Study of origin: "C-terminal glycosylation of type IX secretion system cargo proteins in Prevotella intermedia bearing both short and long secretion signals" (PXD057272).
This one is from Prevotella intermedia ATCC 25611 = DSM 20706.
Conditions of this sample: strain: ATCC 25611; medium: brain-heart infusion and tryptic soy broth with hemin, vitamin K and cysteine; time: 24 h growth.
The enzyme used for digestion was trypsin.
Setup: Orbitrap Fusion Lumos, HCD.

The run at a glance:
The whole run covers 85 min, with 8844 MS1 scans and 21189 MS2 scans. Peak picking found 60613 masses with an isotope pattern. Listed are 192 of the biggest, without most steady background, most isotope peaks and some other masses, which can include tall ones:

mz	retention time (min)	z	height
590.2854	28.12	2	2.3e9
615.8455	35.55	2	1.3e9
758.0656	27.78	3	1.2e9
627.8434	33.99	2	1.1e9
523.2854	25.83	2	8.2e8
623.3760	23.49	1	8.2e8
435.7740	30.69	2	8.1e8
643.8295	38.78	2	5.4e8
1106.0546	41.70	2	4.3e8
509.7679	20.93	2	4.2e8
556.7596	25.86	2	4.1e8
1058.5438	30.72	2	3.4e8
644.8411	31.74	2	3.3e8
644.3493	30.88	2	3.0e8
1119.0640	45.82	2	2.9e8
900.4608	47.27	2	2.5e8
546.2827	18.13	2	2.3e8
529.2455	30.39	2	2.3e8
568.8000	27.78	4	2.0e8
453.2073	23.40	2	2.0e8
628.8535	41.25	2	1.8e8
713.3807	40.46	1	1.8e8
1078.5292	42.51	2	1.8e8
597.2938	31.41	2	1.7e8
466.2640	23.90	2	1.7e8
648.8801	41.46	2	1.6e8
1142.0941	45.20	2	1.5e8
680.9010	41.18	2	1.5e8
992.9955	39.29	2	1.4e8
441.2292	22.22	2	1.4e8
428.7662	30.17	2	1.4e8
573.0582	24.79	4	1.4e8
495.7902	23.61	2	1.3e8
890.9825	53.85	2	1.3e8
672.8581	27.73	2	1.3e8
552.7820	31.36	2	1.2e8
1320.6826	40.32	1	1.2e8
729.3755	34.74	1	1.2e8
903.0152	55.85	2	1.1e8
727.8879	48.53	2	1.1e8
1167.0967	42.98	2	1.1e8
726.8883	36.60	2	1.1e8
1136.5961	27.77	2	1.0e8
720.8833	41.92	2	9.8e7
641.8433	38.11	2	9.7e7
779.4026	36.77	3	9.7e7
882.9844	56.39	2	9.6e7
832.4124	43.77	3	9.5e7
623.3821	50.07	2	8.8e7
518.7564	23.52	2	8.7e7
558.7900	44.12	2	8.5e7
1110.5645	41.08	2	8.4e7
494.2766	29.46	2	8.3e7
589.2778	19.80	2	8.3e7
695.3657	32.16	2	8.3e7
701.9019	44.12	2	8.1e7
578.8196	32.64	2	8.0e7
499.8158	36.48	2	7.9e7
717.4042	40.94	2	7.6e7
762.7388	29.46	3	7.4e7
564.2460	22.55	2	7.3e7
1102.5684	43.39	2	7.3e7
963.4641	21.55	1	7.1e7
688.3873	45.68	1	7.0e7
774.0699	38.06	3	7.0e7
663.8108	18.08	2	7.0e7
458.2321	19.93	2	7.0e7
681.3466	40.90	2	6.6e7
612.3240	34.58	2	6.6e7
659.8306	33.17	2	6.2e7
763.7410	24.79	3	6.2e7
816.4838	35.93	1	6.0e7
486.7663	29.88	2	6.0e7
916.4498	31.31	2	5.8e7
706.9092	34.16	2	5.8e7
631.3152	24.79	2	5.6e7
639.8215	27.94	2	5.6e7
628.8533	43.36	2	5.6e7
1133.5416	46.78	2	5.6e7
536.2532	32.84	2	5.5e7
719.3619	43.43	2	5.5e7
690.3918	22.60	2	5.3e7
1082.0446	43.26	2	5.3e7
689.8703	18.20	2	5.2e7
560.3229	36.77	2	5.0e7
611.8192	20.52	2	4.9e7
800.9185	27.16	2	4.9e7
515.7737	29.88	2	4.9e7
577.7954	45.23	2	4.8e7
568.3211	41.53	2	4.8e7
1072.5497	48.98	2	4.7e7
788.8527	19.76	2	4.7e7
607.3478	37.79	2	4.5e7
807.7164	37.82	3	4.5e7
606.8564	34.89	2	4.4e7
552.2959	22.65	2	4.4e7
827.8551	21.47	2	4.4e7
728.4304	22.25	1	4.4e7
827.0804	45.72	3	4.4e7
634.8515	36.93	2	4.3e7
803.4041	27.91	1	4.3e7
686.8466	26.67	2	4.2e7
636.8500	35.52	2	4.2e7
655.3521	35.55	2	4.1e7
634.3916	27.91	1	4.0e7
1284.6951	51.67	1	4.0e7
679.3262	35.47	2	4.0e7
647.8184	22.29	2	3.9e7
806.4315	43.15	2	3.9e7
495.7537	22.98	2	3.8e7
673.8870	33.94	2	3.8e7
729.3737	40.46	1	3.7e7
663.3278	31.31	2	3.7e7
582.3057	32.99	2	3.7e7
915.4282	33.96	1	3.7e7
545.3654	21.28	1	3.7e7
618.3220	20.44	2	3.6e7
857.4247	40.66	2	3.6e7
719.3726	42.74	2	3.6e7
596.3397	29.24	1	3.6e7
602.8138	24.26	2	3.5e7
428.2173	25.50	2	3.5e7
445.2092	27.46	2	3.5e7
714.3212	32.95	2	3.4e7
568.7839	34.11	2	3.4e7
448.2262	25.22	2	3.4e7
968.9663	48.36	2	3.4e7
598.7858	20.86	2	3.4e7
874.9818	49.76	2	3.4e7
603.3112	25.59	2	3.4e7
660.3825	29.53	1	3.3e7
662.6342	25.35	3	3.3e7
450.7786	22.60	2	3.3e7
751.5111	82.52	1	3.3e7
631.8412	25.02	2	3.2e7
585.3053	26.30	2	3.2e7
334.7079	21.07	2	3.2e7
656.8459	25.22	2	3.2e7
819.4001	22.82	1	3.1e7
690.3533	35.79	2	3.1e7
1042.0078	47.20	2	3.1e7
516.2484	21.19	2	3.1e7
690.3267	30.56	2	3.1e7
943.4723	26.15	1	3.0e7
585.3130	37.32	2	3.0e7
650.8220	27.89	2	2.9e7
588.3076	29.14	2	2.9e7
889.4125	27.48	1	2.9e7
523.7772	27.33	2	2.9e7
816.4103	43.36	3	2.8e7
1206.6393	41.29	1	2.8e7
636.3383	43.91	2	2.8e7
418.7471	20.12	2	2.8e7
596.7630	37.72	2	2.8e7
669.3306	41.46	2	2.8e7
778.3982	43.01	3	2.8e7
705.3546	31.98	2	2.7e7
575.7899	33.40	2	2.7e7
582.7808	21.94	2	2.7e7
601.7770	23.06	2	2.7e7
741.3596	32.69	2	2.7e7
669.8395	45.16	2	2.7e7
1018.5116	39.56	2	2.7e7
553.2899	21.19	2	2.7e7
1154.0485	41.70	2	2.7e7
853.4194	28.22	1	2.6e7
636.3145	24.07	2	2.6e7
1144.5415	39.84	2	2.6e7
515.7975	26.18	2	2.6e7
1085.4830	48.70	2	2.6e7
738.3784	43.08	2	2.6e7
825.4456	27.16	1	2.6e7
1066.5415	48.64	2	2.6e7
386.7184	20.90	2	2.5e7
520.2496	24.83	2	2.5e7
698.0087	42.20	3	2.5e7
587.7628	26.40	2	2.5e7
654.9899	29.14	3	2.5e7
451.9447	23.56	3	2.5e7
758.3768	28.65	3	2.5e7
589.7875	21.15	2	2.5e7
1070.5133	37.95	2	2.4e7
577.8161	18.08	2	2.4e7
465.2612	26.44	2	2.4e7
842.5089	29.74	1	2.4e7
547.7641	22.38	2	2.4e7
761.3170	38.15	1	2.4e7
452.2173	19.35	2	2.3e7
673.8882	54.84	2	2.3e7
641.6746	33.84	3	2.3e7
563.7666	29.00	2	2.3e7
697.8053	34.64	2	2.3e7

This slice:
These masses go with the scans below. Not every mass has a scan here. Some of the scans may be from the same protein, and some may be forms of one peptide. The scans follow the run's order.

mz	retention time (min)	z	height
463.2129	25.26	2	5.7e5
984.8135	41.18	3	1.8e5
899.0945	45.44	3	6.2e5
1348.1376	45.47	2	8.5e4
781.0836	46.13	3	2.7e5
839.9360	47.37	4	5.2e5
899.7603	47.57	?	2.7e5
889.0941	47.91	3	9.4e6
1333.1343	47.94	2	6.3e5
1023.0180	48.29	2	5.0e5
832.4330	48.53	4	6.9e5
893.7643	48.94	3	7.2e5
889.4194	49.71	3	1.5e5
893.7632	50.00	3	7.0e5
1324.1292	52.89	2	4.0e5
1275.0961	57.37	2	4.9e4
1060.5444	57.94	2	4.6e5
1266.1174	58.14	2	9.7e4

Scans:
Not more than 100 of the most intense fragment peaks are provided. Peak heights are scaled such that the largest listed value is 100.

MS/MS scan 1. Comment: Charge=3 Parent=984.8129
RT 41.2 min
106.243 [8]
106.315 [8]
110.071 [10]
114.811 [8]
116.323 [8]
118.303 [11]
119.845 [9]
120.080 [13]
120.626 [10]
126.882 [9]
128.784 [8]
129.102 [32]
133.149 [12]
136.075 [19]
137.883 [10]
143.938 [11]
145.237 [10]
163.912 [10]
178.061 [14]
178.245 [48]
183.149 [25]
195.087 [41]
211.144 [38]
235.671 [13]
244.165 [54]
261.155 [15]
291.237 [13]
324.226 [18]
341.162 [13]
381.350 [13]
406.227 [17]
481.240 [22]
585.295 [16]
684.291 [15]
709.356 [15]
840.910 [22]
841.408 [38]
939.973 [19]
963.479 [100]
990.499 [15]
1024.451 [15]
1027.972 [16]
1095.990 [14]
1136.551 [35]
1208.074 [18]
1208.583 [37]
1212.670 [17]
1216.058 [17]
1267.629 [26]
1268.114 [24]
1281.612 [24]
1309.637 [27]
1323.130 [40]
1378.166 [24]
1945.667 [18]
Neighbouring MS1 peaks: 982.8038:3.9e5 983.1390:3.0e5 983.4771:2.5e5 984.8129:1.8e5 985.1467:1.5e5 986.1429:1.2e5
First choice: TREQC[Carbamidomethyl]GPALRPIEGDVVTYEE[Methyl]FM[Oxidation]PK
Confidence in the match: 35%
Close rivals: none
Protein: Formate acetyltransferase (pflB, A0A2D3LN74), if the peptide is right
Ions assigned:
* 963.479 = precursor-64(3+)
* 244.165 = y2
* 841.408 = b15(2+) M+1
* 1208.583 = b21(2+) M+1
* 1136.551 = b20(2+)
* 129.102 = y1-18
* 1281.612 = b22(2+)
* 840.910 = b15(2+)
* 136.075 = imm(Y)
* 939.973 = b17(2+)
* 1208.074 = b21(2+)
* 585.295 = b10(2+)
* 990.499 = b18(2+)
* 341.162 = y5(2+)
* 120.080 = imm(F)

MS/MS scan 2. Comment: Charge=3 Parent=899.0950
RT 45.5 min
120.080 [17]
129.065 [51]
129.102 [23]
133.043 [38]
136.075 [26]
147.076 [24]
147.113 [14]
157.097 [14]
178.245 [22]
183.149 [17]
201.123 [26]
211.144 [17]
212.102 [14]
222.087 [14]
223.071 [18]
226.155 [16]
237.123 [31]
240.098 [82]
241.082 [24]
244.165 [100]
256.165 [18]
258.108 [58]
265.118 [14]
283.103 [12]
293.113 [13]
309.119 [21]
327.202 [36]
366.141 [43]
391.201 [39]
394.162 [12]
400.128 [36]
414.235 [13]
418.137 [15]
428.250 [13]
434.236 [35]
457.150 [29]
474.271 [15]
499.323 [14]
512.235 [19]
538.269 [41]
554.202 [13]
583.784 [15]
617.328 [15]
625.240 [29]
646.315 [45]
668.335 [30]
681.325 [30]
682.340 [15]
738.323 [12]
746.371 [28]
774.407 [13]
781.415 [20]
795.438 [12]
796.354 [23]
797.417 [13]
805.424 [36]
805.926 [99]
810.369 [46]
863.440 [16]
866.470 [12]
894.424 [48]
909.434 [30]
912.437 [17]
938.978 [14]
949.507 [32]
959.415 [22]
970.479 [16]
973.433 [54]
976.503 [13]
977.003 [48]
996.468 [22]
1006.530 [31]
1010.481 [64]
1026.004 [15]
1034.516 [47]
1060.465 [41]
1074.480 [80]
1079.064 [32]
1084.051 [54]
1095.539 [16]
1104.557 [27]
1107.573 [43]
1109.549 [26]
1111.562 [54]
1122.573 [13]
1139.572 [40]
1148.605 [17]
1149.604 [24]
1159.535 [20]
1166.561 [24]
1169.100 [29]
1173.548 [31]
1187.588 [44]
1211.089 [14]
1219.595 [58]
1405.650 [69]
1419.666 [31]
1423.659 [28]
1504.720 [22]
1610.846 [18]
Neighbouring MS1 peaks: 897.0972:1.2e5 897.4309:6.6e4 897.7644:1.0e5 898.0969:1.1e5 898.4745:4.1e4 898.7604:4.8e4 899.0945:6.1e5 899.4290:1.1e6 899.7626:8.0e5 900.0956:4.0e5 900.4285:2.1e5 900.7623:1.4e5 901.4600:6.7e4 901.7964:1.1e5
First choice: EQC[Carbamidomethyl]GPALRPIEGDVVTYEE[Methyl]FM[Oxidation]PK
Confidence in the match: 85%
Close rivals: none
Protein: Formate acetyltransferase (pflB, A0A2D3LN74)
Ions assigned:
* 244.165 = y2
* 240.098 = b2-18
* 1074.480 = y8
* 1405.650 = b13-18
* 1010.481 = y8-64
* 258.108 = b2
* 1219.595 = y21(2+)
* 973.433 = y7
* 894.424 = b8-18
* 810.369 = y6
* 1187.588 = y21-64(2+)
* 1107.573 = y20-64(2+)
* 538.269 = y4
* 1139.572 = y20(2+)
* 391.201 = y3
* 133.043 = imm(C(cam))
* 400.128 = b3-18
* 327.202 = y3-64
* 1173.548 = y9
* 237.123 = internal TY-28
* 909.434 = y7-64
* 681.325 = y5
* 625.240 = b6-18
* 457.150 = b4-18
* 1423.659 = b13
* 746.371 = y6-64
* 1104.557 = b10-18
* 201.123 = internal VT
* 136.075 = imm(Y)
* 1109.549 = y9-64
* 241.082 = b2-17
* 129.102 = y1-18
* 1504.720 = b14-18
* 512.235 = internal PIEGD
* 211.144 = internal PI
* 912.437 = b8
* 120.080 = imm(F)
* 183.149 = internal PI-28
* 970.479 = y16(2+)
* 226.155 = y2-18
* 474.271 = y4-64
* 617.328 = y5-64
* 418.137 = b3
* 147.113 = y1
* 265.118 = internal TY
* 1122.573 = b10
* 554.202 = b5-18
* 293.113 = internal YE
* 394.162 = internal TYE
* 738.323 = b7-18

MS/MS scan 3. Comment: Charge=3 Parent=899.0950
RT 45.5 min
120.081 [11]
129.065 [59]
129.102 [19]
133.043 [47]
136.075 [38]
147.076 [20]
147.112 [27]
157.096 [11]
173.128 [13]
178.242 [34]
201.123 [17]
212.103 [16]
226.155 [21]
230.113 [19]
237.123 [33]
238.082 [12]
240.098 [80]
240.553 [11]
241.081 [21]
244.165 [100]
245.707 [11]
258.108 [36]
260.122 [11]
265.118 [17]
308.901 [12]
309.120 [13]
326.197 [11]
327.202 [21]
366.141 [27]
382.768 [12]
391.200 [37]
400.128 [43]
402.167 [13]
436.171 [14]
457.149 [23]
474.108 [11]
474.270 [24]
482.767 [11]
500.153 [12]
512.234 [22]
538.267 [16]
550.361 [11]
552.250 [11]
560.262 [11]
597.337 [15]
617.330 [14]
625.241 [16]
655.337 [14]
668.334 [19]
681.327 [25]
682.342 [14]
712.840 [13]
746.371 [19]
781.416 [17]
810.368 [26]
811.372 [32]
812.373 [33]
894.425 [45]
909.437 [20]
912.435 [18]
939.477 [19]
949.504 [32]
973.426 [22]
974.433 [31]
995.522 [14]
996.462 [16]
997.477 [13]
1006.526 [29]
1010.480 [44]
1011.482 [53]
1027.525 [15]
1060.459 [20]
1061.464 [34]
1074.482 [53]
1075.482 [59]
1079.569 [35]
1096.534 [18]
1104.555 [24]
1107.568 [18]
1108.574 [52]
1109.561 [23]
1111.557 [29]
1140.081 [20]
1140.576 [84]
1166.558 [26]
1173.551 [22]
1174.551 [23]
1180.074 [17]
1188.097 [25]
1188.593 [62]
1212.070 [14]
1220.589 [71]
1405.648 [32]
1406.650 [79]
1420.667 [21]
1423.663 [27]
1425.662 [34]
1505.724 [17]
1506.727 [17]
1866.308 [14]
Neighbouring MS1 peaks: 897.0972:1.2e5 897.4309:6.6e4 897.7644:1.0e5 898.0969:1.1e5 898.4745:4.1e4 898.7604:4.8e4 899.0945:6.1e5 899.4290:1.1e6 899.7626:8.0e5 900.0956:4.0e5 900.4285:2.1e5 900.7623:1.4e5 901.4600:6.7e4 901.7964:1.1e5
The same precursor as scan 2 and at about the same time. The peaks in common include that scan's y2, y3, y4, y5, y6, y7, y8 and y9.
First choice: EQC[Carbamidomethyl]GPALRPIEGDVVTYEE[Methyl]FM[Oxidation]PK
Confidence in the match: 85%
Close rivals: none
Protein: Formate acetyltransferase (pflB, A0A2D3LN74)
Ions assigned:
* 244.165 = y2
* 240.098 = b2-18
* 1075.482 = y8 M+1
* 1011.482 = y8-64 M+1
* 1074.482 = y8
* 133.043 = imm(C(cam))
* 894.425 = b8-18
* 1010.480 = y8-64
* 400.128 = b3-18
* 136.075 = imm(Y)
* 391.200 = y3
* 258.108 = b2
* 1405.648 = b13-18
* 147.112 = y1
* 1423.663 = b13
* 810.368 = y6
* 681.327 = y5
* 1104.555 = b10-18
* 474.270 = y4-64
* 457.149 = b4-18
* 1174.551 = y9 M+1
* 973.426 = y7
* 512.234 = internal PIEGD
* 1173.551 = y9
* 327.202 = y3-64
* 226.155 = y2-18
* 241.081 = b2-17
* 909.437 = y7-64
* 230.113 = a2
* 746.371 = y6-64
* 129.102 = y1-18
* 912.435 = b8
* 625.241 = b6-18
* 538.267 = y4
* 436.171 = internal YEE[Methyl]
* 617.330 = y5-64
* 120.081 = imm(F)

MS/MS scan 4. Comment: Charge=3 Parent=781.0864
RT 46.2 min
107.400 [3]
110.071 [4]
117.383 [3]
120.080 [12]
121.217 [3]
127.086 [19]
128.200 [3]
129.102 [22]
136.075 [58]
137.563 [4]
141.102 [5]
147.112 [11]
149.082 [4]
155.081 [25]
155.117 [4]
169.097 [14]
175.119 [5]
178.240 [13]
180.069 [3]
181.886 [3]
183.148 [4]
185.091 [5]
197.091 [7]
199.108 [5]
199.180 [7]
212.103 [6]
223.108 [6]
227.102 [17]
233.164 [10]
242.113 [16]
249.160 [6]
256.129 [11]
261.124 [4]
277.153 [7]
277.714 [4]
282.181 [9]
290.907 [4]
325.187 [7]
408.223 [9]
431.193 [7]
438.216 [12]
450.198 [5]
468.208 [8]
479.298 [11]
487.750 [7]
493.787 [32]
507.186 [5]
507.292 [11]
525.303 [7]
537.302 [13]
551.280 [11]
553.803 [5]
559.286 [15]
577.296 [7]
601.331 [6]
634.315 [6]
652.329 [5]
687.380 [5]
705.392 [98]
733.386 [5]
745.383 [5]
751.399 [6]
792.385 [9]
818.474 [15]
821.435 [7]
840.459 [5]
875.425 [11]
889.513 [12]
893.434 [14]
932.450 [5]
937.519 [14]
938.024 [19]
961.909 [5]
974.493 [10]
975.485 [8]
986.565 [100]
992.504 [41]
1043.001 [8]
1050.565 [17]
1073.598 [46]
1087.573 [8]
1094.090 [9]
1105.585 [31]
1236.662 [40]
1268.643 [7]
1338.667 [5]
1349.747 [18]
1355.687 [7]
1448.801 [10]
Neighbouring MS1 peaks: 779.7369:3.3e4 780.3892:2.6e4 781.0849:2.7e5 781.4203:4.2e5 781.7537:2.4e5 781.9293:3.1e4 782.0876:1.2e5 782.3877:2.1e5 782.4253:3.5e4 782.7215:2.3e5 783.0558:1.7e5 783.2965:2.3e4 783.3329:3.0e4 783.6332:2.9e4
First choice: GPSPEPNLTVLYSPALPEGFKK
Confidence in the match: 98%
Close rivals: none
Protein: Formate acetyltransferase (pflB, A0A2D3LN74)
Ions assigned:
* 986.565 = y9
* 705.392 = y6
* 136.075 = imm(Y)
* 1073.598 = y10
* 992.504 = b10
* 1236.662 = y11
* 493.787 = y9(2+)
* 1105.585 = b11
* 155.081 = b2
* 129.102 = y1-18
* 127.086 = a2
* 938.024 = y17(2+) M+1
* 1349.747 = y12
* 227.102 = internal PE
* 1050.565 = y19(2+)
* 242.113 = b3
* 818.474 = y7
* 559.286 = internal PEGFK
* 893.434 = b9
* 169.097 = internal PA
* 937.519 = y17(2+)
* 537.302 = y10(2+)
* 889.513 = y8
* 120.080 = imm(F)
* 479.298 = y4
* 551.280 = internal PEPNL
* 875.425 = b9-18
* 256.129 = internal SPA
* 147.112 = y1
* 1448.801 = y13
* 974.493 = b10-18
* 792.385 = b8
* 282.181 = internal PAL
* 1094.090 = y20(2+)
* 1087.573 = b11-18
* 975.485 = b10-17
* 468.208 = b5
* 1355.687 = b13
* 277.153 = internal LY
* 1268.643 = b12
* 325.187 = internal PNL
* 431.193 = internal PEGF
* 525.303 = internal PNLTV
* 212.103 = internal PN
* 249.160 = internal LY-28
* 450.198 = b5-18
* 1338.667 = b13-17
* 652.329 = internal PEPNLT
* 199.108 = internal PE-28
* 687.380 = y6-18
* 185.091 = internal PS
* 141.102 = internal PA-28

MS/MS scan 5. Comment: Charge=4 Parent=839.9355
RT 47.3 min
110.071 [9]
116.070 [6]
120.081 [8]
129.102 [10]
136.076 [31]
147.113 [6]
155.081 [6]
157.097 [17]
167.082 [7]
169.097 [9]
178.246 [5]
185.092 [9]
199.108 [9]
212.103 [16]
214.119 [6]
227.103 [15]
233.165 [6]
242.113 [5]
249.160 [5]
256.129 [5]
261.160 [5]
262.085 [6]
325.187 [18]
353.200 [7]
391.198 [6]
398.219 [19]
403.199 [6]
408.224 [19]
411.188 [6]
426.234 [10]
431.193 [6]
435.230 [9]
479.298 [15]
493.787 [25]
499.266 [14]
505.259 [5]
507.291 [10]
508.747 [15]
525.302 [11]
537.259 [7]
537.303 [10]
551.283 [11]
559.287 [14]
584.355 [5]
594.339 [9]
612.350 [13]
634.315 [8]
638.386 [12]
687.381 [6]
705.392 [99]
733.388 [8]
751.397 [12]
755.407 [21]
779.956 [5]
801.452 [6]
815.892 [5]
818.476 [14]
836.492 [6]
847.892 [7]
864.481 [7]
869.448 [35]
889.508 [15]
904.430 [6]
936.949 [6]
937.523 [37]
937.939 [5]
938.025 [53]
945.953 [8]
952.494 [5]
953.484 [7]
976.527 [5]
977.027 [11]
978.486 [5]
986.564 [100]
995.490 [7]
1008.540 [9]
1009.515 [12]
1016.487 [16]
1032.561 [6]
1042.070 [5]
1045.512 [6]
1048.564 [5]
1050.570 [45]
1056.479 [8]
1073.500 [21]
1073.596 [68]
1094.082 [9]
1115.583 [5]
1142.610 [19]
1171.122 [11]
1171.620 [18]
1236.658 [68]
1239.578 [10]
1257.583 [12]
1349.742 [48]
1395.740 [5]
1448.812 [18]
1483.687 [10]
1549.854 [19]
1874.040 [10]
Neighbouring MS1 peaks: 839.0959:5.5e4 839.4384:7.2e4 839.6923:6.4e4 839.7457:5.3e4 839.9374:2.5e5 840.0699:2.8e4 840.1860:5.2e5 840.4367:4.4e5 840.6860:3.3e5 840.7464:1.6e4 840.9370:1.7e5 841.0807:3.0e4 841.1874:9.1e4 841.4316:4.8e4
Against scan 4, the neutral mass is about 1015.48 Da heavier. The peaks in common include that scan's y10, y10(2+), y11, y12, y13, y17(2+), y19(2+) and y20(2+). Shifted by that mass: scan 4's b3 to 1257.583 (b11 here), b5 to 1483.687 (b13 here).
First choice: FLHTLE[Methyl]NM[Oxidation]GPSPEPNLTVLYSPALPEGFKK
Confidence in the match: 90%
Close rivals: none
Protein: Formate acetyltransferase (pflB, A0A2D3LN74)
Ions assigned:
* 986.564 = y9
* 705.392 = y6
* 1236.658 = y11
* 1073.596 = y10
* 938.025 = y17(2+) M+1
* 1349.742 = y12
* 1050.570 = y19(2+)
* 937.523 = y17(2+)
* 869.448 = b7
* 136.076 = imm(Y)
* 493.787 = y9(2+)
* 1073.500 = b9
* 755.407 = b6
* 1142.610 = y21(2+)
* 398.219 = b3
* 1549.854 = y14
* 1448.812 = y13
* 325.187 = internal PNL
* 1171.620 = y22(2+) M+1
* 157.097 = internal PS-28
* 212.103 = internal PN
* 1016.487 = b8
* 227.103 = internal PE
* 889.508 = y8
* 508.747 = b8(2+)
* 479.298 = y4
* 559.287 = internal PEGFK
* 499.266 = b4
* 818.476 = y7
* 612.350 = b5
* 1257.583 = b11
* 638.386 = internal PNLTVL
* 1009.515 = b9-64
* 551.283 = internal PEPNL
* 1171.122 = y22(2+)
* 525.302 = internal PNLTV
* 129.102 = y1-18
* 537.303 = y10(2+)
* 1239.578 = b11-18
* 1874.040 = y17
* 1483.687 = b13
* 426.234 = internal PNLT
* 185.092 = internal PS
* 110.071 = imm(H)
* 199.108 = internal PE-28
* 1094.082 = y20(2+)
* 435.230 = b7(2+)
* 169.097 = internal PA
* 594.339 = b5-18
* 120.081 = imm(F)
* 1056.479 = b9-17
* 945.953 = b17-18(2+)
* 847.892 = b15(2+)
* 537.259 = b9(2+)
* 953.484 = y26(3+)
* 167.082 = internal PS-18
* 353.200 = y6(2+)
* 995.490 = b18-18(2+)
* 147.113 = y1
* 233.165 = a2
* 431.193 = internal PEGF
* 801.452 = y7-17
* 1045.512 = a9
* 155.081 = internal GP
* 687.381 = y6-18
* 262.085 = internal NM[Oxidation]
* 411.188 = internal PSPE
* 904.430 = b16(2+)
* 584.355 = a5
* 261.160 = b2
* 1042.070 = y19-17(2+)
* 242.113 = internal GPS
* 256.129 = internal SPA

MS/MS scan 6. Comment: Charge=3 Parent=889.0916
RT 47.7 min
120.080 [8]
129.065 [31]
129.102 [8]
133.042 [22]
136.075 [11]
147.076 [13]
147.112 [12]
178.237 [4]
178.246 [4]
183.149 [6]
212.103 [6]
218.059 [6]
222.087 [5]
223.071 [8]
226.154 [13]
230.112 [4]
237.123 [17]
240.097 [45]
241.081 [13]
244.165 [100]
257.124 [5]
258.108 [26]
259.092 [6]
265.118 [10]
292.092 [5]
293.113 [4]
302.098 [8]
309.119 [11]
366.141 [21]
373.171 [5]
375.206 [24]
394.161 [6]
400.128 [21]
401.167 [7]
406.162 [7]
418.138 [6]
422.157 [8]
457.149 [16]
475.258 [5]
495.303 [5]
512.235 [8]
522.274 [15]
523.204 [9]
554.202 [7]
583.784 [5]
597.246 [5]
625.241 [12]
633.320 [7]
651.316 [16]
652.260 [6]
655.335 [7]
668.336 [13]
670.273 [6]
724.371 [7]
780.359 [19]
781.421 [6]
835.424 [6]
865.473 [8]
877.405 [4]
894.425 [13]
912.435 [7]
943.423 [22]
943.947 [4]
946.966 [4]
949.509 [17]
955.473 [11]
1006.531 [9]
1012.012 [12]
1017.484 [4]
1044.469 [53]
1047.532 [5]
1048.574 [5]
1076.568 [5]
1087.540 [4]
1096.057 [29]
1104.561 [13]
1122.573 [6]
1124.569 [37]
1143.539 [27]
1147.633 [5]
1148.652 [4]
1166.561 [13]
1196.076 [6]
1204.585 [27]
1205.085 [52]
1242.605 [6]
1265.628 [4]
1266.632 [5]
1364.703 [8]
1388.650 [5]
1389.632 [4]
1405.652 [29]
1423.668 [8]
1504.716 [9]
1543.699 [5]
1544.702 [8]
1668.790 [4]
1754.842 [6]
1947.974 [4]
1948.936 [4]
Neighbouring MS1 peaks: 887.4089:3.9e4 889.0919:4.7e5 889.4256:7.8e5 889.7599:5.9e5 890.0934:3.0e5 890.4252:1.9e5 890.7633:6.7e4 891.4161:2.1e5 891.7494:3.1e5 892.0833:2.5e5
Relative to scan 2, the neutral mass is about 30.01 Da lighter. Shared peaks include that scan's b2, b3, b8, b10, b13, y1 and y2. Shifted by that mass: that scan's y5 to 651.316, y6 to 780.359, y7 to 943.423, y8 to 1044.469, y9 to 1143.539.
First choice: EQC[Carbamidomethyl]GPALRPIEGDVVTYEEFMPK
Confidence in the match: 99%
Close rivals: none
Protein: Formate acetyltransferase (pflB, A0A2D3LN74)
Ions assigned:
* 244.165 = y2
* 1044.469 = y8
* 1205.085 = y21(2+) M+1
* 240.097 = b2-18
* 1124.569 = y20(2+)
* 1405.652 = b13-18
* 1096.057 = y19(2+)
* 1143.539 = y9
* 1204.585 = y21(2+)
* 258.108 = b2
* 375.206 = y3
* 943.423 = y7
* 133.042 = imm(C(cam))
* 400.128 = b3-18
* 780.359 = y6
* 237.123 = internal TY-28
* 457.149 = b4-18
* 651.316 = y5
* 522.274 = y4
* 226.154 = y2-18
* 1104.561 = b10-18
* 241.081 = b2-17
* 894.425 = b8-18
* 147.112 = y1
* 1012.012 = y17(2+)
* 625.241 = b6-18
* 955.473 = y16(2+)
* 136.075 = imm(Y)
* 265.118 = internal TY
* 523.204 = internal TYEE
* 1504.716 = b14-18
* 120.080 = imm(F)
* 512.235 = internal PIEGD
* 302.098 = internal EGD
* 1423.668 = b13
* 129.102 = y1-18
* 422.157 = internal YEE
* 1544.702 = y13 M+1
* 554.202 = b5-18
* 401.167 = internal EGDV
* 406.162 = internal EEF
* 912.435 = b8
* 218.059 = internal C[Carbamidomethyl]G
* 1242.605 = y10
* 418.138 = b3
* 394.161 = internal TYE
* 1122.573 = b10
* 259.092 = internal EE
* 1196.076 = y21-17(2+)
* 1543.699 = y13
* 1047.532 = y18(2+)
* 1087.540 = y19-17(2+)
* 293.113 = internal YE
* 946.966 = y16-17(2+)
* 230.112 = a2

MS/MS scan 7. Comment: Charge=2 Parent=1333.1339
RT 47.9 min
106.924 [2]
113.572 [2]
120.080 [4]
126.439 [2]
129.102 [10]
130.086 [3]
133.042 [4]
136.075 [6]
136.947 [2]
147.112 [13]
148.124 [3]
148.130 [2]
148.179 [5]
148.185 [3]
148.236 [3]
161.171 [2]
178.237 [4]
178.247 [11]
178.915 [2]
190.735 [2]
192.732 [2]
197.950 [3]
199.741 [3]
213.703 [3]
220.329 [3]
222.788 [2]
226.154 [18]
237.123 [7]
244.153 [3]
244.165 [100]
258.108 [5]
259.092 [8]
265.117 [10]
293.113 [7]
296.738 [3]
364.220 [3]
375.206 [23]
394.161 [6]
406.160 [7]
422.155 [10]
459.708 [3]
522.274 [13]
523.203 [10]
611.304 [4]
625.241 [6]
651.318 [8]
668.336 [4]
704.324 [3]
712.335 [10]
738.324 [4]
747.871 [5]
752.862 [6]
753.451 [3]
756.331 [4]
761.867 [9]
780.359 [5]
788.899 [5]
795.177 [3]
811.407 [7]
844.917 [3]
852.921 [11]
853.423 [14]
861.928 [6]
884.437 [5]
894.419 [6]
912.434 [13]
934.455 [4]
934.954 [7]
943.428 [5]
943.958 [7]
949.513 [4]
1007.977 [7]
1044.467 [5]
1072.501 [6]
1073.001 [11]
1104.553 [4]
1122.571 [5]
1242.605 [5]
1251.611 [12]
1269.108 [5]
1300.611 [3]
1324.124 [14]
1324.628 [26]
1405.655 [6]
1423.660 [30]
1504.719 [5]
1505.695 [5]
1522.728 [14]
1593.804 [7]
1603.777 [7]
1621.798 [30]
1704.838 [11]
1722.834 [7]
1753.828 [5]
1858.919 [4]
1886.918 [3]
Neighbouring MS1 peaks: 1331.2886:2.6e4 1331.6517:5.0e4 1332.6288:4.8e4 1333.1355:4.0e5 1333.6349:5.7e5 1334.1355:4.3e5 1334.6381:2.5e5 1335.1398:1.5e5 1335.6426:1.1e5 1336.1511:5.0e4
The same neutral mass as scan 6, at another charge and at about the same time. Shared peaks include scan 6's y2, y3, y4, y5, y6, y7, y8 and y10.
First choice: EQC[Carbamidomethyl]GPALRPIEGDVVTYEEFMPK
Confidence in the match: 99%
Close rivals: none
Protein: Formate acetyltransferase (pflB, A0A2D3LN74)
Ions assigned:
* 244.165 = y2
* 1423.660 = b13
* 1621.798 = b15
* 1324.628 = precursor-17(2+)
* 375.206 = y3
* 226.154 = y2-18
* 1522.728 = b14
* 1324.124 = precursor-18(2+)
* 853.423 = b16-18(2+) M+1
* 522.274 = y4
* 147.112 = y1
* 912.434 = b8
* 1251.611 = b11
* 1704.838 = b16-18
* 1073.001 = b19(2+) M+1
* 852.921 = b16-18(2+)
* 523.203 = internal TYEE
* 265.117 = internal TY
* 129.102 = y1-18
* 422.155 = internal YEE
* 712.335 = b13(2+)
* 761.867 = b14(2+)
* 259.092 = internal EE
* 651.318 = y5
* 811.407 = b15(2+)
* 406.160 = internal EEF
* 1007.977 = b18(2+)
* 293.113 = internal YE
* 934.954 = b17-18(2+) M+1
* 1722.834 = b16
* 1593.804 = a15
* 1603.777 = b15-18
* 237.123 = internal TY-28
* 894.419 = b8-18
* 861.928 = b16(2+)
* 1072.501 = b19(2+)
* 1405.655 = b13-18
* 136.075 = imm(Y)
* 394.161 = internal TYE
* 625.241 = b6-18
* 752.862 = b14-18(2+)
* 258.108 = b2
* 943.428 = y7
* 780.359 = y6
* 1242.605 = y10
* 1122.571 = b10
* 1044.467 = y8
* 1753.828 = y15
* 884.437 = a8
* 1505.695 = b14-17
* 1504.719 = b14-18
* 120.080 = imm(F)
* 1104.553 = b10-18
* 738.324 = b7-18
* 934.455 = b17-18(2+)
* 133.042 = imm(C(cam))
* 611.304 = internal PIEGDV
* 756.331 = b7
* 130.086 = y1-17

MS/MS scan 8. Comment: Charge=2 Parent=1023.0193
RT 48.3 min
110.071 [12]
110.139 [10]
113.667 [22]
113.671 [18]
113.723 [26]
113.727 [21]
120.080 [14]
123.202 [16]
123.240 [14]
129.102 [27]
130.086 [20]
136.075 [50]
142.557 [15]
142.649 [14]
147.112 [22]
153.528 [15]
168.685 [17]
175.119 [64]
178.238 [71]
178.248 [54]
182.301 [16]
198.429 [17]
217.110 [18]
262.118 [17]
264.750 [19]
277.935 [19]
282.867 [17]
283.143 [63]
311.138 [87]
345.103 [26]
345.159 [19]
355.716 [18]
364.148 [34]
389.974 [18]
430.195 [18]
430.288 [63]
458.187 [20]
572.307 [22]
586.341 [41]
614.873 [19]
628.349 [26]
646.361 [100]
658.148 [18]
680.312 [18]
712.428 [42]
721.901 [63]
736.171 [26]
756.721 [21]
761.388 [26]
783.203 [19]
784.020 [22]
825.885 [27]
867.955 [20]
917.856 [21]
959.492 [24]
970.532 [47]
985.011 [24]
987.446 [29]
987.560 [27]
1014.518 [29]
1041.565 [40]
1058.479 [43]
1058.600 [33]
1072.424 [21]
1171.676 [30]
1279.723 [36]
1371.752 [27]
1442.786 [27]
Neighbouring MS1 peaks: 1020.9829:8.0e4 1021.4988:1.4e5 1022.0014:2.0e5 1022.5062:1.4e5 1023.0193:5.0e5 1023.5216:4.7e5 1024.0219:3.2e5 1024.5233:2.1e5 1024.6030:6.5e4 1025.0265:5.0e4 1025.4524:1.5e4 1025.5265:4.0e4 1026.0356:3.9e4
First choice: YFYEAAELALIDTDVRR
Confidence in the match: 99%
Close rivals: none
Protein: Formate acetyltransferase (pflB, A0A2D3LN74)
Ions assigned:
* 646.361 = y5
* 311.138 = b2
* 175.119 = y1
* 283.143 = a2
* 430.288 = y3
* 721.901 = y13(2+)
* 136.075 = imm(Y)
* 970.532 = y8-17
* 1058.479 = b9
* 586.341 = y10(2+)
* 1041.565 = y9-17
* 364.148 = internal YEA
* 1058.600 = y9
* 1171.676 = y10
* 987.446 = b8
* 1371.752 = y12
* 1442.786 = y13
* 987.560 = y8
* 628.349 = y5-18
* 761.388 = y6
* 867.955 = y15(2+)
* 120.080 = imm(F)

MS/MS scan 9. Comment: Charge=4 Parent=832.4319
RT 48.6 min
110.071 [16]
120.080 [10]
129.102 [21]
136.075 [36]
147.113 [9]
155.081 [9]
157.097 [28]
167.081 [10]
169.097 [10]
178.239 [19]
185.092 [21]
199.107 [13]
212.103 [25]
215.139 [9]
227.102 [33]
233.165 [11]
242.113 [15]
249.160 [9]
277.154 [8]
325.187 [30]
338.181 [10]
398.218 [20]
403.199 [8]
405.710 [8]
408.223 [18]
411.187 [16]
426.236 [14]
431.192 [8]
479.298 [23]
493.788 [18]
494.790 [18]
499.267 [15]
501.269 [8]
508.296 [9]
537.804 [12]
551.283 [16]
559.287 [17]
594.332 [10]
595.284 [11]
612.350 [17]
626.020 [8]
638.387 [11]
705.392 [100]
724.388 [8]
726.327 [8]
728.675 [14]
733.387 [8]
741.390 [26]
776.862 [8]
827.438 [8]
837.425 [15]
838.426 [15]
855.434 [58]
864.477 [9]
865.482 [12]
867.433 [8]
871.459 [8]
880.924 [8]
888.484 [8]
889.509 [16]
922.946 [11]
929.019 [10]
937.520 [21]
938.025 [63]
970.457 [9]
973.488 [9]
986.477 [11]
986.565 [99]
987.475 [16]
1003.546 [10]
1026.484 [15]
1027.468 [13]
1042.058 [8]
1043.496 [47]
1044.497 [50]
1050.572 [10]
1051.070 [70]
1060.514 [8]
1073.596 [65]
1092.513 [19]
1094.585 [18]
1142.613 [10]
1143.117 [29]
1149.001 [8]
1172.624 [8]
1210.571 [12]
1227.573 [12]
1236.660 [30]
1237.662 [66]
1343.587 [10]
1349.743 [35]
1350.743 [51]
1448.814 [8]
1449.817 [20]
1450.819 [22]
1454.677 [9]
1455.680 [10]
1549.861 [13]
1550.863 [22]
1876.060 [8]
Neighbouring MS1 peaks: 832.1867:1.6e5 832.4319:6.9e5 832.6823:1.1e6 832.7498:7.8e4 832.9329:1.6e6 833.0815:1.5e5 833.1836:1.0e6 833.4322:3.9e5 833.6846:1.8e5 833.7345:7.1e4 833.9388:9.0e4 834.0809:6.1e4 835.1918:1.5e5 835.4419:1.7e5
Against scan 4, the neutral mass is about 985.46 Da heavier. Recurring here: scan 4's y9, y9(2+), y10, y11, y12, y13, y17(2+) and y19(2+). Moved by the same mass: scan 4's b3 to 1227.573 (b11 here).
First choice: FLHTLENMGPSPEPNLTVLYSPALPEGFKK
Confidence in the match: 99%
Close rivals: none
Protein: Formate acetyltransferase (pflB, A0A2D3LN74)
Ions assigned:
* 705.392 = y6
* 986.565 = y9
* 1073.596 = y10
* 855.434 = b7
* 1350.743 = y12 M+1
* 1044.497 = b9 M+1
* 1043.496 = b9
* 136.075 = imm(Y)
* 1349.743 = y12
* 227.102 = internal PE
* 1236.660 = y11
* 325.187 = internal PNL
* 157.097 = internal PS-28
* 741.390 = b6
* 212.103 = internal PN
* 479.298 = y4
* 1550.863 = y14 M+1
* 937.520 = y17(2+)
* 129.102 = y1-18
* 185.092 = internal PS
* 398.218 = b3
* 493.788 = y9(2+)
* 612.350 = b5
* 559.287 = internal PEGFK
* 411.187 = internal PSPE
* 110.071 = imm(H)
* 889.509 = y8
* 551.283 = internal PEPNL
* 838.426 = b7-18 M+1
* 499.267 = b4
* 242.113 = internal GPS
* 837.425 = b7-18
* 426.236 = internal PNLT
* 1549.861 = y14
* 199.107 = internal PE-28
* 1227.573 = b11
* 233.165 = a2
* 638.387 = internal PNLTVL
* 986.477 = b8
* 929.019 = y17-17(2+)
* 1142.613 = y21(2+)
* 1050.572 = y19(2+)
* 120.080 = imm(F)
* 167.081 = internal PS-18
* 169.097 = internal PA
* 249.160 = internal LY-28
* 147.113 = y1
* 155.081 = internal GP
* 215.139 = internal TL
* 431.192 = internal PEGF
* 1042.058 = y19-17(2+)
* 1448.814 = y13
* 827.438 = a7
* 880.924 = b16-17(2+)
* 277.154 = internal LY

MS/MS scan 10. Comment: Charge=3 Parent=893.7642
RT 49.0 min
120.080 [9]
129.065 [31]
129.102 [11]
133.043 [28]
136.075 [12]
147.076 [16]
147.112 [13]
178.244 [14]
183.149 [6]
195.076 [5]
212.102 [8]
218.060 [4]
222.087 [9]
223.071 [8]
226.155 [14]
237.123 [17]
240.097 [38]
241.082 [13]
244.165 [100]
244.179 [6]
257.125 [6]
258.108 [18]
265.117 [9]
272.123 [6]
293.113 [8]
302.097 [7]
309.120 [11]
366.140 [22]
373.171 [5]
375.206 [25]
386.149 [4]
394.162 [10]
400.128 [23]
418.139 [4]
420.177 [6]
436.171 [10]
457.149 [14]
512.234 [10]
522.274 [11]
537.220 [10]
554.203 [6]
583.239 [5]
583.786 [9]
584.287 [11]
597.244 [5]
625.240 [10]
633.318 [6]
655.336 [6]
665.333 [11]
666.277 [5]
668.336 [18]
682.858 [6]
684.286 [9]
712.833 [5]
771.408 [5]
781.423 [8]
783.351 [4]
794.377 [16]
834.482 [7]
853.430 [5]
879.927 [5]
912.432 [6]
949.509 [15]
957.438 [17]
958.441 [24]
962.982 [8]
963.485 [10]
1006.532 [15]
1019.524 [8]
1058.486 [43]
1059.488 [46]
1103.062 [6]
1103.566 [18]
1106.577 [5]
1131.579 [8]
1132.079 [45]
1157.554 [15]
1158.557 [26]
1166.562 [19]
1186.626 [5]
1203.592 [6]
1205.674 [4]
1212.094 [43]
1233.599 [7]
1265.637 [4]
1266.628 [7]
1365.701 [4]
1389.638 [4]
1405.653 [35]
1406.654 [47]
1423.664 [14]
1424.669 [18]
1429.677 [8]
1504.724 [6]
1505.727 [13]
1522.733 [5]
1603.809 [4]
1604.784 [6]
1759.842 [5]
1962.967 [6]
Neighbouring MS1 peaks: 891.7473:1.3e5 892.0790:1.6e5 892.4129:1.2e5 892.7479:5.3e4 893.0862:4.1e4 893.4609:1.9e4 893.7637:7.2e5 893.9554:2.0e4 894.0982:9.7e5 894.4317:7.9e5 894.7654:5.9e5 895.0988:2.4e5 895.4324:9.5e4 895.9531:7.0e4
Relative to scan 7, this peptide measures about 14.02 Da heavier. Shared peaks include that scan's b2, b8, b13, b14, y1, y2, y3 and y4. Shifted by that mass: that scan's y5 to 665.333, y6 to 794.377, y7 to 957.438, y8 to 1058.486.
First choice: EQC[Carbamidomethyl]GPALRPIEGDVVTYEE[Methyl]FMPK
Confidence in the match: 80%
Close rivals: EQC[Carbamidomethyl]GPALRPIEGDVVTYE[Methyl]EFMPK, 10%
The doubt is over which residue is modified.
Protein: Formate acetyltransferase (pflB, A0A2D3LN74)
Ions assigned (top candidate):
* 244.165 = y2
* 1406.654 = b13-18 M+1
* 1059.488 = y8 M+1
* 1058.486 = y8
* 240.097 = b2-18
* 1405.653 = b13-18
* 133.043 = imm(C(cam))
* 375.206 = y3
* 400.128 = b3-18
* 258.108 = b2
* 1424.669 = b13 M+1
* 957.438 = y7
* 237.123 = internal TY-28
* 794.377 = y6
* 1157.554 = y9
* 457.149 = b4-18
* 226.155 = y2-18
* 1423.664 = b13
* 147.112 = y1
* 241.082 = b2-17
* 136.075 = imm(Y)
* 129.102 = y1-18
* 522.274 = y4
* 665.333 = y5
* 394.162 = internal TYE
* 625.240 = b6-18
* 512.234 = internal PIEGD
* 537.220 = internal TYEE[Methyl]
* 436.171 = internal YEE[Methyl]
* 265.117 = internal TY
* 120.080 = imm(F)
* 293.113 = internal YE
* 1131.579 = y20(2+)
* 302.097 = internal EGD
* 1233.599 = b11-18
* 420.177 = internal EE[Methyl]F
* 1604.784 = b15-17
* 1103.062 = y19(2+)
* 1504.724 = b14-18
* 272.123 = internal GDV
* 554.203 = b5-18
* 912.432 = b8
* 1522.733 = b14
* 583.239 = internal YEE[Methyl]F
* 218.060 = internal C[Carbamidomethyl]G
* 386.149 = internal C[Carbamidomethyl]GPA
* 418.139 = b3

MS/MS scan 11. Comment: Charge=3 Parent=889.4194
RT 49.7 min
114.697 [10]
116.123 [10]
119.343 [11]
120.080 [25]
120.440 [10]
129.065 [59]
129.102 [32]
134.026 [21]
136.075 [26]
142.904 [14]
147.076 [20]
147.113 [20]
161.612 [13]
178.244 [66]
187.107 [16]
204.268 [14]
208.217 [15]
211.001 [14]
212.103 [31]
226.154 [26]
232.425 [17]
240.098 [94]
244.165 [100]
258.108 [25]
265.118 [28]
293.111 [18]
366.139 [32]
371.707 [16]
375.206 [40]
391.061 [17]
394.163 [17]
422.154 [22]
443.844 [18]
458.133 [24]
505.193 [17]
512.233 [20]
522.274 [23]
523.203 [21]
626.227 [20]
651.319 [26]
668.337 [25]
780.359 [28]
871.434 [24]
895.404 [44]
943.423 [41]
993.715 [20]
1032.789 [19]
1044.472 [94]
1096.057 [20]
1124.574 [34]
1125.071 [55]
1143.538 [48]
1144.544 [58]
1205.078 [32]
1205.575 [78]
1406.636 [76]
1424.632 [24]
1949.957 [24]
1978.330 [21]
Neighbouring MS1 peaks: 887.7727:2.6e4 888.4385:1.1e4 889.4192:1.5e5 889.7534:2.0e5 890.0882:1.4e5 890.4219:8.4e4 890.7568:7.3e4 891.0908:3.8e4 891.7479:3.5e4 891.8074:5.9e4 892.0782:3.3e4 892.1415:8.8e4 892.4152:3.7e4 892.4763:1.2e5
First choice: no reliable match

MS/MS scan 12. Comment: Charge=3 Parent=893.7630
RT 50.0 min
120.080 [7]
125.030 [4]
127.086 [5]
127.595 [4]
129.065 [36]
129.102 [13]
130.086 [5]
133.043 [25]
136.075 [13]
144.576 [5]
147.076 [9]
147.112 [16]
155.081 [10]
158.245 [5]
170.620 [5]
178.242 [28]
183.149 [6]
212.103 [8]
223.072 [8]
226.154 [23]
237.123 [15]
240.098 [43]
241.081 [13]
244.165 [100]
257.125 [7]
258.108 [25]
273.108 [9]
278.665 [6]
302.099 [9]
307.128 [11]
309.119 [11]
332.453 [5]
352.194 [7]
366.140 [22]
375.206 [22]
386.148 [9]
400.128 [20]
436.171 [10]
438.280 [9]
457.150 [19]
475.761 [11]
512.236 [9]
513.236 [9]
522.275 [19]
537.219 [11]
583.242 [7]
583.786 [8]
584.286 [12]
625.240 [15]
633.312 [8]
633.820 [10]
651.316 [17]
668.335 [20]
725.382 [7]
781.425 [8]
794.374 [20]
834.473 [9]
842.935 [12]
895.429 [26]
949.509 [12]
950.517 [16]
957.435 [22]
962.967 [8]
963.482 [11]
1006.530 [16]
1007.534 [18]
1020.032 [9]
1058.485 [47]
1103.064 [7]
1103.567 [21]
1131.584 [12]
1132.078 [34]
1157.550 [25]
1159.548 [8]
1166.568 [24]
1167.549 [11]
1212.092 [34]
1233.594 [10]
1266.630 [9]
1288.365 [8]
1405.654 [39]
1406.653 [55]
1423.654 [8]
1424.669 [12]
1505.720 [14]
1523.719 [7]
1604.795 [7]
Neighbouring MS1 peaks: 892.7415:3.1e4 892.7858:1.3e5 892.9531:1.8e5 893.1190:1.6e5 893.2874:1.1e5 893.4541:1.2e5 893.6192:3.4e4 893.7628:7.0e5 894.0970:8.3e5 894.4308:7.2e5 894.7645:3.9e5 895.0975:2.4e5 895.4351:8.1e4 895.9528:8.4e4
Relative to scan 7, the neutral mass is about 14.01 Da heavier. The peaks in common include that scan's b2, b13, y1, y2, y3, y4 and y5. Shifted by that mass: that scan's y6 to 794.374, y7 to 957.435, y8 to 1058.485.
First choice: EQC[Carbamidomethyl]GPALRPIEGDVVTYE[Methyl]EFMPK
Confidence in the match: 90%
Close rivals: none
Protein: Formate acetyltransferase (pflB, A0A2D3LN74)
Ions assigned:
* 244.165 = y2
* 1406.653 = b13-18 M+1
* 1058.485 = y8
* 240.098 = b2-18
* 1405.654 = b13-18
* 258.108 = b2
* 133.043 = imm(C(cam))
* 1157.550 = y9
* 226.154 = y2-18
* 957.435 = y7
* 375.206 = y3
* 794.374 = y6
* 400.128 = b3-18
* 522.275 = y4
* 457.150 = b4-18
* 651.316 = y5
* 147.112 = y1
* 625.240 = b6-18
* 129.102 = y1-18
* 241.081 = b2-17
* 136.075 = imm(Y)
* 1424.669 = b13 M+1
* 1131.584 = y20(2+)
* 537.219 = internal TYE[Methyl]E
* 307.128 = internal YE[Methyl]
* 436.171 = internal YE[Methyl]E
* 155.081 = internal GP
* 1233.594 = b11-18
* 273.108 = internal E[Methyl]E
* 512.236 = internal PIEGD
* 438.280 = internal PALR
* 302.099 = internal EGD
* 386.148 = internal C[Carbamidomethyl]GPA
* 1423.654 = b13
* 633.312 = y5-18
* 1103.064 = y19(2+)
* 583.242 = internal YE[Methyl]EF
* 120.080 = imm(F)
* 127.086 = internal GP-28
* 130.086 = y1-17

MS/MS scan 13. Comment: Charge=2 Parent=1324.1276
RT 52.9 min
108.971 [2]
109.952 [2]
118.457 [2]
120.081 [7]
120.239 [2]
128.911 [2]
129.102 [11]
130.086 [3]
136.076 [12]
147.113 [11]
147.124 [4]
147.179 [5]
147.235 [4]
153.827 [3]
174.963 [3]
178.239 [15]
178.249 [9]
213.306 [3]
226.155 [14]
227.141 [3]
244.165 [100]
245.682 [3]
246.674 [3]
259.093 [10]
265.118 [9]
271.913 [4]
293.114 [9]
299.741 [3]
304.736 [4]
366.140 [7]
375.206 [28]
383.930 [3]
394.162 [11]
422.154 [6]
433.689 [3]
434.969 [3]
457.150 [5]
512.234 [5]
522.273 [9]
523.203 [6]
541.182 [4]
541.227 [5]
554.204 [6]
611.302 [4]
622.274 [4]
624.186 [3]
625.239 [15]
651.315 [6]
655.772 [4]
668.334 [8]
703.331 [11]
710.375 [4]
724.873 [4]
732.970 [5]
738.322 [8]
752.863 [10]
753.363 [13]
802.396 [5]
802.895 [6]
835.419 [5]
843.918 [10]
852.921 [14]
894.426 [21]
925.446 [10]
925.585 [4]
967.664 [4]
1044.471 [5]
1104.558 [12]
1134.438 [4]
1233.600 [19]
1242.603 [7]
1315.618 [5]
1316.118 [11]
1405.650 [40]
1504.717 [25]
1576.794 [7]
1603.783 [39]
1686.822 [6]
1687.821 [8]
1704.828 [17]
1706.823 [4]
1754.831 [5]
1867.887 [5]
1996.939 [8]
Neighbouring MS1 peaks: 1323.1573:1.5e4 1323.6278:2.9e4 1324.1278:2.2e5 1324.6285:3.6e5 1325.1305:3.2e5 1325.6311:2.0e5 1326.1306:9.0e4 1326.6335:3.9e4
First choice: [Glu->pyro-Glu]-EQC[Carbamidomethyl]GPALRPIEGDVVTYEEFMPK
Confidence in the match: 45%
Close rivals: none
Protein: Formate acetyltransferase (pflB, A0A2D3LN74), if the peptide is right
Ions assigned:
* 244.165 = y2
* 1405.650 = b13
* 1603.783 = b15
* 375.206 = y3
* 1504.717 = b14
* 894.426 = b8
* 1233.600 = b11
* 1704.828 = b16
* 625.239 = b6
* 226.155 = y2-18
* 852.921 = b16(2+)
* 753.363 = b14(2+) M+1
* 136.076 = imm(Y)
* 1104.558 = b10
* 147.113 = y1
* 394.162 = internal TYE
* 1316.118 = precursor-17(2+) M+1
* 129.102 = y1-18
* 703.331 = b13(2+)
* 925.446 = b17-18(2+)
* 752.863 = b14(2+)
* 843.918 = b16-18(2+)
* 259.093 = internal EE
* 265.118 = internal TY
* 293.114 = internal YE
* 522.273 = y4
* 1996.939 = b18
* 1687.821 = b16-17
* 738.322 = b7
* 1242.603 = y10
* 120.081 = imm(F)
* 523.203 = internal TYEE
* 1686.822 = b16-18
* 802.895 = b15(2+) M+1
* 422.154 = internal YEE
* 651.315 = y5
* 554.204 = b5
* 1044.471 = y8
* 1867.887 = b17
* 512.234 = internal PIEGD
* 1315.618 = precursor-17(2+)
* 802.396 = b15(2+)
* 457.150 = b4
* 611.302 = internal PIEGDV
* 130.086 = y1-17
* 227.141 = y2-17

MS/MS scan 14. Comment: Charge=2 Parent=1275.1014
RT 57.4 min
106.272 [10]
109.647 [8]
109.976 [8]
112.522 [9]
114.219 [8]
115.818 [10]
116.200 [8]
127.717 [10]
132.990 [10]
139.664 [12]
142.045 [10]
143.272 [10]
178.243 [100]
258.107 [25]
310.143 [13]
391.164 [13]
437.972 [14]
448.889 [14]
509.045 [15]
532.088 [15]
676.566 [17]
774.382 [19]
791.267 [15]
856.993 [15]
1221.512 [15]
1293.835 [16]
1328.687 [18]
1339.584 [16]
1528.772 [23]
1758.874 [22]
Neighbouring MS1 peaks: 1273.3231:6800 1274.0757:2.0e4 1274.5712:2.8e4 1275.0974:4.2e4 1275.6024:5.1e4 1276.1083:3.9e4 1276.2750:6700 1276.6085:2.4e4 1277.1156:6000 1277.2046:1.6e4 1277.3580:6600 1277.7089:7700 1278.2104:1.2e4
First choice: DFQEGTLTEAEAQELIDHIVM[Dioxidation]K
Confidence in the match: 35%
Close rivals: none
Protein: Formate acetyltransferase (pflB, A0A2D3LN74), if the peptide is right
Ions assigned:
* 1528.772 = y13
* 1758.874 = y15
* 774.382 = y6
* 1328.687 = y11
* 1221.512 = b11
* 391.164 = b3
* 310.143 = y2

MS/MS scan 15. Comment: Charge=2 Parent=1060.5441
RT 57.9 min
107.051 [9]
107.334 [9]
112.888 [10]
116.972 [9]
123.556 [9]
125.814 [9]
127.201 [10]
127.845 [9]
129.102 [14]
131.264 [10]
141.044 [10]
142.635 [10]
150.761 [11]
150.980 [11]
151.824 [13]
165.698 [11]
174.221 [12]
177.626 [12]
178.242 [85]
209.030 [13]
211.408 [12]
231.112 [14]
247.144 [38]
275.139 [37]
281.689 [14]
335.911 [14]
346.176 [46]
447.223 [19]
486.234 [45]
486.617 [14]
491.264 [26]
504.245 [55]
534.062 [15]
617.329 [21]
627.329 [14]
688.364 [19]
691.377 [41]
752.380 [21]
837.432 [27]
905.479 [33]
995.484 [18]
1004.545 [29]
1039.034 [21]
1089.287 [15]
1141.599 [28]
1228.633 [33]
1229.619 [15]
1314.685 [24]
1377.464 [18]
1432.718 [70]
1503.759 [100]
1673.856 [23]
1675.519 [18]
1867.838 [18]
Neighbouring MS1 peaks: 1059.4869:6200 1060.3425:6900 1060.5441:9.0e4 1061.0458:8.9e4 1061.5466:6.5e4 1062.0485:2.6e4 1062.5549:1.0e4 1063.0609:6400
First choice: [Delta:H(2)C(2)]-TFATGIAGFSHVVDSIC[Carbamidomethyl]AIK
Confidence in the match: 90%
Close rivals: none
Protein: Formate acetyltransferase (pflB, A0A2D3LN74)
Ions assigned:
* 1503.759 = y14
* 1432.718 = y13
* 504.245 = b5
* 346.176 = b3
* 486.234 = b5-18
* 691.377 = y6
* 247.144 = a2
* 275.139 = b2
* 905.479 = y8
* 1228.633 = y11
* 1004.545 = y9
* 1141.599 = y10
* 837.432 = y16(2+)
* 491.264 = y4
* 1314.685 = b13
* 1673.856 = y16
* 617.329 = b6
* 752.380 = y14(2+)
* 447.223 = b4
* 688.364 = b7
* 129.102 = y1-18

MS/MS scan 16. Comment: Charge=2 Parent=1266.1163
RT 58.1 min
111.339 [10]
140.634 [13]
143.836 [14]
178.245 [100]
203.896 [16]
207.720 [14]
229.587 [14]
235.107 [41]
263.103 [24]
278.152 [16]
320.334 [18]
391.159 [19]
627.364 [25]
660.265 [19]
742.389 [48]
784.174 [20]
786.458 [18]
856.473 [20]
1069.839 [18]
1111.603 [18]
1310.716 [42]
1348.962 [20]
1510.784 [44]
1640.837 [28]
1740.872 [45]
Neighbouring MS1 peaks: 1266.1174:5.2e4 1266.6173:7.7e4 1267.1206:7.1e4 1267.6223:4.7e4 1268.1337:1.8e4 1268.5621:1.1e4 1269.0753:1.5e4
First choice: DFQEGTLTEAEAQE[Methyl]LIDHIVMK
Confidence in the match: 35%
Close rivals: none
Protein: Formate acetyltransferase (pflB, A0A2D3LN74), if the peptide is right
Ions assigned:
* 742.389 = y6
* 1740.872 = y15
* 1510.784 = y13
* 1310.716 = y11
* 235.107 = a2
* 627.364 = y5
* 263.103 = b2
* 660.265 = b6-18
* 391.159 = b3
* 1111.603 = y9
* 278.152 = y2

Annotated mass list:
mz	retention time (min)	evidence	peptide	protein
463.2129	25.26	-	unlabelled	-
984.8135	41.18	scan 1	TREQC[Carbamidomethyl]GPALRPIEGDVVTYEE[Methyl]FM[Oxidation]PK (only a guess)	pflB, if the peptide is right
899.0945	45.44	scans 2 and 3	EQC[Carbamidomethyl]GPALRPIEGDVVTYEE[Methyl]FM[Oxidation]PK	pflB
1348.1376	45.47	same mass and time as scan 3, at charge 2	EQC[Carbamidomethyl]GPALRPIEGDVVTYEE[Methyl]FM[Oxidation]PK	pflB
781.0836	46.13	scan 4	GPSPEPNLTVLYSPALPEGFKK	pflB
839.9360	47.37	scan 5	FLHTLE[Methyl]NM[Oxidation]GPSPEPNLTVLYSPALPEGFKK	pflB
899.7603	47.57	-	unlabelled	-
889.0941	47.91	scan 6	EQC[Carbamidomethyl]GPALRPIEGDVVTYEEFMPK	pflB
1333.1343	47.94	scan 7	EQC[Carbamidomethyl]GPALRPIEGDVVTYEEFMPK	pflB
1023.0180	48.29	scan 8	YFYEAAELALIDTDVRR	pflB
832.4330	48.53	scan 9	FLHTLENMGPSPEPNLTVLYSPALPEGFKK	pflB
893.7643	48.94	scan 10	EQC[Carbamidomethyl]GPALRPIEGDVVTYEE[Methyl]FMPK (site uncertain)	pflB
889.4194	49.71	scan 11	unlabelled	-
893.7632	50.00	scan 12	EQC[Carbamidomethyl]GPALRPIEGDVVTYE[Methyl]EFMPK	pflB
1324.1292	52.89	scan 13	[Glu->pyro-Glu]-EQC[Carbamidomethyl]GPALRPIEGDVVTYEEFMPK (only a guess)	pflB, if the peptide is right
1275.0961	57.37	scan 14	DFQEGTLTEAEAQELIDHIVM[Dioxidation]K (only a guess)	pflB, if the peptide is right
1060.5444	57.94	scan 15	[Delta:H(2)C(2)]-TFATGIAGFSHVVDSIC[Carbamidomethyl]AIK	pflB
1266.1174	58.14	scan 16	DFQEGTLTEAEAQE[Methyl]LIDHIVMK (only a guess)	pflB, if the peptide is right

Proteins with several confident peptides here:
- Scans 2, 3, 4, 5, 6, 7, 8, 9, 10, 12 and 15: 5 peptides of Formate acetyltransferase (pflB, A0A2D3LN74). These scans cover residues 349-378, 448-470 and 496-532 of its 748 residues. Scans 1, 13, 14 and 16 may belong here too.